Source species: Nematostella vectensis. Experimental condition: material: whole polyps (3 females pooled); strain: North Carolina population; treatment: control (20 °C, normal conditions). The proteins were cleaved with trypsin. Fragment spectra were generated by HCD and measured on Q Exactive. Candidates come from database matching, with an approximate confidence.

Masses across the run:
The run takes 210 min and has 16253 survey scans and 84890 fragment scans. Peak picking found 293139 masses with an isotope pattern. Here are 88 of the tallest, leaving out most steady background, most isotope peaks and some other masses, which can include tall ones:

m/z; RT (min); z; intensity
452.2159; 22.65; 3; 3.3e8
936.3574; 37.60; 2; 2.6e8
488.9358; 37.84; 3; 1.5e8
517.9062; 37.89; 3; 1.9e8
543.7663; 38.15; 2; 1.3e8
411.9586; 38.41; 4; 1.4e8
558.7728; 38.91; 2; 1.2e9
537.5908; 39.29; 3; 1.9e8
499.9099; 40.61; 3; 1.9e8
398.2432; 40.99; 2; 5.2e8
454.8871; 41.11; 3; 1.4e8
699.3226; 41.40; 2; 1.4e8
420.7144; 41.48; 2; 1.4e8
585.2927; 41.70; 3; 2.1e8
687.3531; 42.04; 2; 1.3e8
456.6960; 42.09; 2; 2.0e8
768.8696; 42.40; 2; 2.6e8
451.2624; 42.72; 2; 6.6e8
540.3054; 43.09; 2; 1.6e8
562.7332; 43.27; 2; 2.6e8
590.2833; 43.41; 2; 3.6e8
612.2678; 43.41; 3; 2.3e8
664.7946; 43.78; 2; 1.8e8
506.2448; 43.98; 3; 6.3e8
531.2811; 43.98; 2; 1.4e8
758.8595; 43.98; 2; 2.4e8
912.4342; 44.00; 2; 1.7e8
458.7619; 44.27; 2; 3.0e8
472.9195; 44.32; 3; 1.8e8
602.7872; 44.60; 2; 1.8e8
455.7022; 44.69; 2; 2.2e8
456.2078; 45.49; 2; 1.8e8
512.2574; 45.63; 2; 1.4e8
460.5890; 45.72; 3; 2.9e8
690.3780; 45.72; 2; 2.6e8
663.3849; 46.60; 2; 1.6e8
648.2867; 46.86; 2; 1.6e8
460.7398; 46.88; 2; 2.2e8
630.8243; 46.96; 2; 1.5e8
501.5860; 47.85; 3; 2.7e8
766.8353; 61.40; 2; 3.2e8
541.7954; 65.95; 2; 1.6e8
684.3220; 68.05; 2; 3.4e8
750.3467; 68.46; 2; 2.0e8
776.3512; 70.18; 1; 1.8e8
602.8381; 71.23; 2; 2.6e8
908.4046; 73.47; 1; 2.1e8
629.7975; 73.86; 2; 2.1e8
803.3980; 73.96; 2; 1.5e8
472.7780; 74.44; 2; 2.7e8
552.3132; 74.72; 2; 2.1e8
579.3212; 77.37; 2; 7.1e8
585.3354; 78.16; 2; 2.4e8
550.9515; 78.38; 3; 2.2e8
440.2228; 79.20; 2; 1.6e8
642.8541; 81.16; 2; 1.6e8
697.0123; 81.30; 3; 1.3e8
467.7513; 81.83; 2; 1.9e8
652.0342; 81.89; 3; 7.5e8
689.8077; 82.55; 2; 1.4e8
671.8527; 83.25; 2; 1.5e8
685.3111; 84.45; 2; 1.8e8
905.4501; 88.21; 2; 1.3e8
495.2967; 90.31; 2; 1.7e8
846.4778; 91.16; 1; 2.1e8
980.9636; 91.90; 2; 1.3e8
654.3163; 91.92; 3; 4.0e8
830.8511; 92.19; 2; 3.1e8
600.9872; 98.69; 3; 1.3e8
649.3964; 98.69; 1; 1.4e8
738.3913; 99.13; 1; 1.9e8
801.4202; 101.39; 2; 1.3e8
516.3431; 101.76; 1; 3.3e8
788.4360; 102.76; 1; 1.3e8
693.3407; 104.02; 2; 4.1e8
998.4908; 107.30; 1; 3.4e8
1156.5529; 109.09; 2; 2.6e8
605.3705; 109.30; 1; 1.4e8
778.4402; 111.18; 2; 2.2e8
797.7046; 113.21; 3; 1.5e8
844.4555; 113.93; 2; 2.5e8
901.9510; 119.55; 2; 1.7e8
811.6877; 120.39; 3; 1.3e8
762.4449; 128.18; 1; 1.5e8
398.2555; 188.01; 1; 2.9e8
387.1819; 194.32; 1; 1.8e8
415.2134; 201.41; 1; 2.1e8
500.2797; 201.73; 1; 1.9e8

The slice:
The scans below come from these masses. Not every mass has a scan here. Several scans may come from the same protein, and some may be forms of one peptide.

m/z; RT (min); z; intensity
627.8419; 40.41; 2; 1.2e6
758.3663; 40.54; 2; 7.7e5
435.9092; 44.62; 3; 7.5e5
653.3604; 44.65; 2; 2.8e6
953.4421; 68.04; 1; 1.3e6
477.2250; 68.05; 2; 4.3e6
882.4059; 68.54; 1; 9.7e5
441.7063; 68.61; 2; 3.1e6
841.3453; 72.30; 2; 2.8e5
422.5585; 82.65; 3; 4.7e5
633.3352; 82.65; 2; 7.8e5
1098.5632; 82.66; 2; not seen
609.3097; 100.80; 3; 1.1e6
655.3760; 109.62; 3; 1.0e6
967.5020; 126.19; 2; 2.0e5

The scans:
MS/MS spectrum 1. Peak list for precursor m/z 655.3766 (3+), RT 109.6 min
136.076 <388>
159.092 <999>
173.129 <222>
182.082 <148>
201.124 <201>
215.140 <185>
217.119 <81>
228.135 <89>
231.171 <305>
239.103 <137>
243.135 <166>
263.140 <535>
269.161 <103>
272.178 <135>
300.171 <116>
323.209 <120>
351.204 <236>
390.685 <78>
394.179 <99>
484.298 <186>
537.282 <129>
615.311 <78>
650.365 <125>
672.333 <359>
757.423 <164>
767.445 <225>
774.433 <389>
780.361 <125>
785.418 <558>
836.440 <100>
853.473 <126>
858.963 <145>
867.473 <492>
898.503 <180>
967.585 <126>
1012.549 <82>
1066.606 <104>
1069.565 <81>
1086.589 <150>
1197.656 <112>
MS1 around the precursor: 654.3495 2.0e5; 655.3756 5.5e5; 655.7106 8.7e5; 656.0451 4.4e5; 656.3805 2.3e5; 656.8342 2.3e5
Peaks accounted for: 159.092 imm. W | 228.135 LN internal | 231.171 y2 | 272.178 WL-CO internal | 300.171 WL internal | 323.209 KPP internal | 351.204 PPGV internal | 537.282 PPGVW internal | 615.311 b5 | 650.365 PPGVWL internal | 672.333 b6 | 757.423 a7 | 767.445 y7 | 774.433 b15++ | 785.418 b7 | 858.963 b16-NH3++ | 867.473 b16++ | 898.503 b8 | 1012.549 b9 | 1066.606 y10 | 1069.565 b10 | 1197.656 b11
Peptide matches: {"RVETEGILNGKPPGVWLV": "99%"}
Protein: Crk-like protein (NEMVEDRAFT_v1g233027, A7SCW1)

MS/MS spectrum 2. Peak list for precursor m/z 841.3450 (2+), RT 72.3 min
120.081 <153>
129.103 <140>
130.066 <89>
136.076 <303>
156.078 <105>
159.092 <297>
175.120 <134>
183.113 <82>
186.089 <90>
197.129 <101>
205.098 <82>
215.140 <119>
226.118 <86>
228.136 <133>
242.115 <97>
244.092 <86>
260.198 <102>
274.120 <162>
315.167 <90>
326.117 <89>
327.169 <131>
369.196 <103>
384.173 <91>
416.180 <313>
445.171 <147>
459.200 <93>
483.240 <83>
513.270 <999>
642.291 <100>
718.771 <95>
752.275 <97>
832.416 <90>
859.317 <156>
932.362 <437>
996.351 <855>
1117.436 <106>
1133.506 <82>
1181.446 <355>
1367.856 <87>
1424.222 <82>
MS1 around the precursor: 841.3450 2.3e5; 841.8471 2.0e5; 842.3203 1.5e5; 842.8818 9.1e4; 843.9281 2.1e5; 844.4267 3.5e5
Peaks accounted for: 136.076 imm. Y | 159.092 imm. W | 228.136 b3 | 315.167 b4 | 459.200 SWGQ internal | 483.240 b5-H2O | 718.771 y12-H2O++ | 752.275 y6 | 932.362 y8-CH4SO | 996.351 y8 | 1181.446 y10
Peptide matches: {"GAVSWGQPM(ox)C(cam)GTDHY": "70%", "GAVSWGQP(ox)MC(cam)GTDHY": "10%"}
These differ only in where the modification sits.
Protein: Peptidase S1 domain-containing protein (NEMVEDRAFT_v1g2158, A7SZF8), if the peptide is right

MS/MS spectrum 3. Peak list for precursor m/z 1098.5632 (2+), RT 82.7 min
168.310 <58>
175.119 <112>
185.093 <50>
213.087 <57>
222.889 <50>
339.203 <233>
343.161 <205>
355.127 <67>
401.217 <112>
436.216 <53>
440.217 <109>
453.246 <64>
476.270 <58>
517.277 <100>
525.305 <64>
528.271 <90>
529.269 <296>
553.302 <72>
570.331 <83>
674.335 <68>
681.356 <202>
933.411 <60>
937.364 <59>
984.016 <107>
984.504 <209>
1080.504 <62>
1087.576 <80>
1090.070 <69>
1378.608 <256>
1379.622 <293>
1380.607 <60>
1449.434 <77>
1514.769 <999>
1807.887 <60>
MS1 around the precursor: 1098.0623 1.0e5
Peaks accounted for: 175.119 y1 | 185.093 PS internal | 339.203 PIQ internal | 343.161 b3 | 401.217 y3 | 440.217 b4 | 453.246 NPIQ internal | 525.305 a5 | 553.302 b5 | 674.335 y5 | 681.356 b6 | 984.016 y17++ | 1087.576 y9 | 1514.769 y13
Peptide matches: {"LDNPIQPSDKVNTVC(cam)LPER selected as M+1": "90%", "LDNPIQ(deam)PSDKVNTVC(cam)LPER": "10%"}
A deamidated peptide is hard to tell from a heavier isotope of the unmodified one.
Protein: Peptidase S1 domain-containing protein (NEMVEDRAFT_v1g2158, A7SZF8)

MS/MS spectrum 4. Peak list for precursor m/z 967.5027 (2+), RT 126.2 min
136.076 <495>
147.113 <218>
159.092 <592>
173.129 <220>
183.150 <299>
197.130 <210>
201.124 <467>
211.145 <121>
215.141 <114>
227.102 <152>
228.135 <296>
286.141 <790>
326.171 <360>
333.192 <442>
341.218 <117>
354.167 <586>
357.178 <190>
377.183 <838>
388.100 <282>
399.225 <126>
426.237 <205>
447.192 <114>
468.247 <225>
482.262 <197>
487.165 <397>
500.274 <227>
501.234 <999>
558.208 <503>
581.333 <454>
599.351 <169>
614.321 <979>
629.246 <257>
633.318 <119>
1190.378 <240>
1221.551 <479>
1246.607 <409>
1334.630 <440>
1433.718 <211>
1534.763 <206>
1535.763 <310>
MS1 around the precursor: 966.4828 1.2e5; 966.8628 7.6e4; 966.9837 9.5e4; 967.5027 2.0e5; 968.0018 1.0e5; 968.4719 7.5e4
Peaks accounted for: 147.113 y1 | 159.092 imm. W | 286.141 b3 | 333.192 y2 | 399.225 b4 | 482.262 b5-H2O | 500.274 b5 | 581.333 b6-H2O | 599.351 b6 | 633.318 y4 | 1221.551 y9 | 1334.630 y10 | 1433.718 y11 | 1534.763 y12 | 1535.763 y12 13C
Peptide matches: {"GDILTVISKEEDNWWK selected as M+1": "99%"}
Protein: Crk-like protein (NEMVEDRAFT_v1g233027, A7SCW1)

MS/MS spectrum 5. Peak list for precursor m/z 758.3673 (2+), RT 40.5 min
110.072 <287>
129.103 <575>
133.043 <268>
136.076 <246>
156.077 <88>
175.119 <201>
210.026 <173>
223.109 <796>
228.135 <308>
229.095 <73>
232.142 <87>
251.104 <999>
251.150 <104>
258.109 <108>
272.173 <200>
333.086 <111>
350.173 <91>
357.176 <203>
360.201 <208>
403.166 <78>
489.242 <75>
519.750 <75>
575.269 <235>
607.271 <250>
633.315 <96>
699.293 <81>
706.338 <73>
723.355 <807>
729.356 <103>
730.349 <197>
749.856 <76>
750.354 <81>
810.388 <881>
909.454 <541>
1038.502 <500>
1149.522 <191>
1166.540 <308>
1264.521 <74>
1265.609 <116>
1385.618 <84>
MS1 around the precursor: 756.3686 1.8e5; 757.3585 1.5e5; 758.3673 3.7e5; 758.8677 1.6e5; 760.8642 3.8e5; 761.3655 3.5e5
Peaks accounted for: 110.072 imm. H | 136.076 imm. Y | 175.119 y1 | 223.109 a2 | 228.135 VQ internal | 232.142 y2 | 251.104 b2 | 258.109 QE internal | 350.173 b3 | 357.176 VQE internal | 360.201 y3 | 489.242 y4 | 519.750 y9++ | 575.269 y10-NH3++ | 607.271 b5 | 633.315 y11++ | 706.338 b6 | 723.355 y6 | 749.856 precursor-NH3++ | 750.354 precursor-NH3++ 13C | 810.388 y7 | 909.454 y8 | 1038.502 y9 | 1149.522 y10-NH3 | 1166.540 y10 | 1265.609 y11
Peptide matches: {"SYVQEVSPHEQGR": "99%"}
Protein: Crk-like protein (NEMVEDRAFT_v1g233027, A7SCW1)

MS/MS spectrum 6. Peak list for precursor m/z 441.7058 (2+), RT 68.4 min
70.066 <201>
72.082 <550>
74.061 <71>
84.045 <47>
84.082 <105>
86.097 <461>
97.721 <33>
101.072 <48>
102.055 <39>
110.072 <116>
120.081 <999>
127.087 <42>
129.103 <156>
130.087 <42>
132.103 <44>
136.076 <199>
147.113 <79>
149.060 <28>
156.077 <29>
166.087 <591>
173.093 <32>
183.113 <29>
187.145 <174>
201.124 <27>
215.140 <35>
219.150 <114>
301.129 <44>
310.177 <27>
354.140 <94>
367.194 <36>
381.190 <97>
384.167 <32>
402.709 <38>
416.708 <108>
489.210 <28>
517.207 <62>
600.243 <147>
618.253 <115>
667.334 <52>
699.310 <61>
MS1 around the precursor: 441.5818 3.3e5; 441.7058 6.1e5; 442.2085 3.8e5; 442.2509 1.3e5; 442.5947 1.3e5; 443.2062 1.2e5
Peaks accounted for: 72.082 imm. V | 74.061 a1 | 110.072 imm. H | 120.081 imm. F | 136.076 imm. Y | 166.087 y1 | 183.113 TV-H2O internal | 201.124 TV internal | 301.129 HY internal | 354.140 b3 | 489.210 a4 | 517.207 b4 | 600.243 b5-H2O | 618.253 b5 | 699.310 b6-H2O
Peptide matches: {"TDHYTVF": "95%"}
Protein: Peptidase S1 domain-containing protein (NEMVEDRAFT_v1g2158, A7SZF8)

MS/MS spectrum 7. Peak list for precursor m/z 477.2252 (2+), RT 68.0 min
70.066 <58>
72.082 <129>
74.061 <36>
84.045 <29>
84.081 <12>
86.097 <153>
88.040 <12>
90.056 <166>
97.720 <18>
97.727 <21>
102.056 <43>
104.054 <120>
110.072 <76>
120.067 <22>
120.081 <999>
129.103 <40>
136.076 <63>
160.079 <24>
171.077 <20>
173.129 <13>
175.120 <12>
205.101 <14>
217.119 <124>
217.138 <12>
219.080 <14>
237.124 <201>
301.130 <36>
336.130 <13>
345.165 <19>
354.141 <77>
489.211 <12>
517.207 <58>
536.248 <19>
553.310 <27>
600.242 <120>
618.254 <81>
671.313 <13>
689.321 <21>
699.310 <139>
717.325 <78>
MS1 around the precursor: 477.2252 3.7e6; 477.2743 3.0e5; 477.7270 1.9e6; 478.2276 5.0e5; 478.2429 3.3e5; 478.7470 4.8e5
Compared with scan 6, this peptide measures about 71.04 Da heavier. The peaks in common include scan 6's b3, b4 and b5. Moved by the same mass: that scan's y1 to 237.124 (y2 here).
Peaks accounted for: 72.082 imm. V | 74.061 a1 | 88.040 imm. D | 90.056 y1 | 110.072 imm. H | 120.081 imm. F | 136.076 imm. Y | 237.124 y2 | 301.130 HY internal | 336.130 b3-H2O | 354.141 b3 | 489.211 a4 | 517.207 b4 | 600.242 b5-H2O | 618.254 b5 | 699.310 b6-H2O | 717.325 b6
Peptide matches: {"TDHYTVFA": "98%"}
Protein: Peptidase S1 domain-containing protein (NEMVEDRAFT_v1g2158, A7SZF8)

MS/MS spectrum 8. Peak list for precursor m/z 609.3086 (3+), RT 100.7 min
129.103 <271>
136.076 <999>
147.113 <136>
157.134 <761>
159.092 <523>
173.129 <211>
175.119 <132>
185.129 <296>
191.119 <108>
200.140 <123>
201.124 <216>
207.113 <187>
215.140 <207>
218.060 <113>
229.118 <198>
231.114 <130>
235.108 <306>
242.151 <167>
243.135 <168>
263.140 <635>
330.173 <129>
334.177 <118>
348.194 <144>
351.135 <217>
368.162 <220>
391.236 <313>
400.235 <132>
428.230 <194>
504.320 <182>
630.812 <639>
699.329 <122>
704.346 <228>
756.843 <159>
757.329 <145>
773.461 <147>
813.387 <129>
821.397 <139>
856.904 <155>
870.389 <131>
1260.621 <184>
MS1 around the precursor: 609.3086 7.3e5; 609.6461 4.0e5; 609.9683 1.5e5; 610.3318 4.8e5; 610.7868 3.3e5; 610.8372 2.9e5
Peaks accounted for: 129.103 y1-H2O | 136.076 imm. Y | 147.113 y1 | 157.134 a2 | 185.129 b2 | 201.124 DL-CO internal | 207.113 YA-CO internal | 229.118 DL internal | 235.108 YA internal | 348.194 b3 | 391.236 y3 | 504.320 y4 | 630.812 y11++ | 704.346 y12++ | 821.397 y14++ | 1260.621 y11
Peptide matches: {"ALYAFPGKDDEDLPFK": "90%"}
Protein: Crk-like protein (NEMVEDRAFT_v1g233027, A7SCW1)

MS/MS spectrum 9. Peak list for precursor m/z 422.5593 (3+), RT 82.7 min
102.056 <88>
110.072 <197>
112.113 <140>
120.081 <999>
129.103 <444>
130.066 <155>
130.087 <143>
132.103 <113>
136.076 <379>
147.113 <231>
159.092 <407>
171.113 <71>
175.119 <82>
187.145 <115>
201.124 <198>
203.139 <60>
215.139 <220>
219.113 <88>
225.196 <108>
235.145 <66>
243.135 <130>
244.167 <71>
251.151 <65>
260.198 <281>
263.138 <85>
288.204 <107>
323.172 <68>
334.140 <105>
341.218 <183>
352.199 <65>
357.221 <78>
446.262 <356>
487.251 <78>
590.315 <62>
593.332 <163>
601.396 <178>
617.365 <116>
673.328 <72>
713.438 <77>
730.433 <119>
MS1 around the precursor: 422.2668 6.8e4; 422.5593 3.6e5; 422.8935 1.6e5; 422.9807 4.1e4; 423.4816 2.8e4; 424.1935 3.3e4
Peaks accounted for: 102.056 imm. E | 120.081 imm. F | 129.103 y1-H2O | 130.087 y1-NH3 | 147.113 y1 | 159.092 imm. W | 215.139 EL-CO internal | 243.135 EL internal | 260.198 y2 | 334.140 FGE internal | 446.262 y4 | 487.251 b5 | 593.332 y5 | 673.328 b6
Peptide matches: {"KVDGSWFGELK": "90%"}
Protein: Crk-like protein (NEMVEDRAFT_v1g233027, A7SCW1)

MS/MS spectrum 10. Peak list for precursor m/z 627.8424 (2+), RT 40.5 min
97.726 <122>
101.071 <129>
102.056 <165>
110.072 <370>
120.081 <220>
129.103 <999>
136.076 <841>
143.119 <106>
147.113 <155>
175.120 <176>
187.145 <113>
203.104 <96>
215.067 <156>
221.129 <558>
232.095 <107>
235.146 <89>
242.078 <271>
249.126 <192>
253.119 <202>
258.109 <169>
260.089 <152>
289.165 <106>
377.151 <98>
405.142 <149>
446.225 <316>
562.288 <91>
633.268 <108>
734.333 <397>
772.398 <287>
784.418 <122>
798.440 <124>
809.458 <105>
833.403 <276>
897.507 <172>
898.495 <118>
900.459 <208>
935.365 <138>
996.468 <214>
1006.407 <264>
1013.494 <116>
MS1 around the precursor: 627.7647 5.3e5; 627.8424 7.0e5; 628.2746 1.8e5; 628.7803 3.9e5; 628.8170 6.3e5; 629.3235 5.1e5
Peaks accounted for: 101.071 imm. Q | 129.103 y1-H2O | 147.113 y1 | 446.225 y4 | 784.418 y7 | 809.458 b7 | 996.468 y9-NH3 | 1013.494 y9
Peptide matches: {"KLDNPIQPSDK": "80%"}
Protein: Peptidase S1 domain-containing protein (NEMVEDRAFT_v1g2158, A7SZF8), if the peptide is right

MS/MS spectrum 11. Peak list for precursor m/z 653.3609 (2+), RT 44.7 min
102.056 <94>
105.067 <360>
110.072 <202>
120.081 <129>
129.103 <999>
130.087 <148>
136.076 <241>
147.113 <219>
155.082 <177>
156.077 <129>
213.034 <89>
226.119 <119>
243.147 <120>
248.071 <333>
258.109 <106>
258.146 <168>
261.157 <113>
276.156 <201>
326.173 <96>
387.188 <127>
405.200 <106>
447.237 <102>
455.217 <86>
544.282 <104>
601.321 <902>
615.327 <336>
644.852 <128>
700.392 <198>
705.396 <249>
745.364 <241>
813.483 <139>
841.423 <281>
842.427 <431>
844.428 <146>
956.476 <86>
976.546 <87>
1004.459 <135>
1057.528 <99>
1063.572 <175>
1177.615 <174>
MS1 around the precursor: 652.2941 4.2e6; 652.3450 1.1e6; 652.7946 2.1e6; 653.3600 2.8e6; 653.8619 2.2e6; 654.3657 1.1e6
Peaks accounted for: 102.056 imm. E | 129.103 y1-H2O | 130.087 y1-NH3 | 136.076 imm. Y | 147.113 y1 | 226.119 b2-NH3 | 243.147 b2 | 258.146 y2-H2O | 276.156 y2 | 326.173 PVE internal | 387.188 y3-H2O | 405.200 y3 | 455.217 PVEE internal | 601.321 y5 | 700.392 y6 | 705.396 b6 | 813.483 y7 | 976.546 y8 | 1063.572 y9 | 1177.615 y10
Peptide matches: {"KNSYLVPVEEK": "99%"}
Protein: Peptidase S1 domain-containing protein (NEMVEDRAFT_v1g2158, A7SZF8)

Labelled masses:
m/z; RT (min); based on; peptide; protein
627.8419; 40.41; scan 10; KLDNPIQPSDK (uncertain); Peptidase S1 domain-containing protein (A7SZF8), if the peptide is right
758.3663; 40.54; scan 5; SYVQEVSPHEQGR; Crk-like protein (A7SCW1)
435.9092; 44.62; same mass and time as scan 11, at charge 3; KNSYLVPVEEK; Peptidase S1 domain-containing protein (A7SZF8)
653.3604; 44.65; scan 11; KNSYLVPVEEK; Peptidase S1 domain-containing protein (A7SZF8)
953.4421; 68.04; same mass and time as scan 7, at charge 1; TDHYTVFA; Peptidase S1 domain-containing protein (A7SZF8)
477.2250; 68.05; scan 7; TDHYTVFA; Peptidase S1 domain-containing protein (A7SZF8)
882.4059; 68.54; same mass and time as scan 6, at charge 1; TDHYTVF; Peptidase S1 domain-containing protein (A7SZF8)
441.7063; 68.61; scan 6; TDHYTVF; Peptidase S1 domain-containing protein (A7SZF8)
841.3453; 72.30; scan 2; GAVSWGQPM(ox)C(cam)GTDHY (uncertain); Peptidase S1 domain-containing protein (A7SZF8), if the peptide is right
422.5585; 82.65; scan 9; KVDGSWFGELK; Crk-like protein (A7SCW1)
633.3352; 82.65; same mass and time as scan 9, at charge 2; KVDGSWFGELK; Crk-like protein (A7SCW1)
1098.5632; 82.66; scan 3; LDNPIQPSDKVNTVC(cam)LPER selected as M+1; Peptidase S1 domain-containing protein (A7SZF8)
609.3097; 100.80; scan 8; ALYAFPGKDDEDLPFK; Crk-like protein (A7SCW1)
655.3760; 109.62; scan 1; RVETEGILNGKPPGVWLV; Crk-like protein (A7SCW1)
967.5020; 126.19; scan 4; GDILTVISKEEDNWWK selected as M+1; Crk-like protein (A7SCW1)

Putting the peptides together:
- Scans 1, 4, 5, 8 and 9: 5 peptides of Crk-like protein (NEMVEDRAFT_v1g233027, A7SCW1). These scans cover residues 16-33, 107-122, 124-139, 239-249 and 258-270 of its 275 residues.
- Scans 3, 6, 7 and 11: 4 peptides of Peptidase S1 domain-containing protein (NEMVEDRAFT_v1g2158, A7SZF8). These scans cover residues 106-124, 168-178 and 222-229 of its 243 residues. Scans 2 and 10 may belong here too.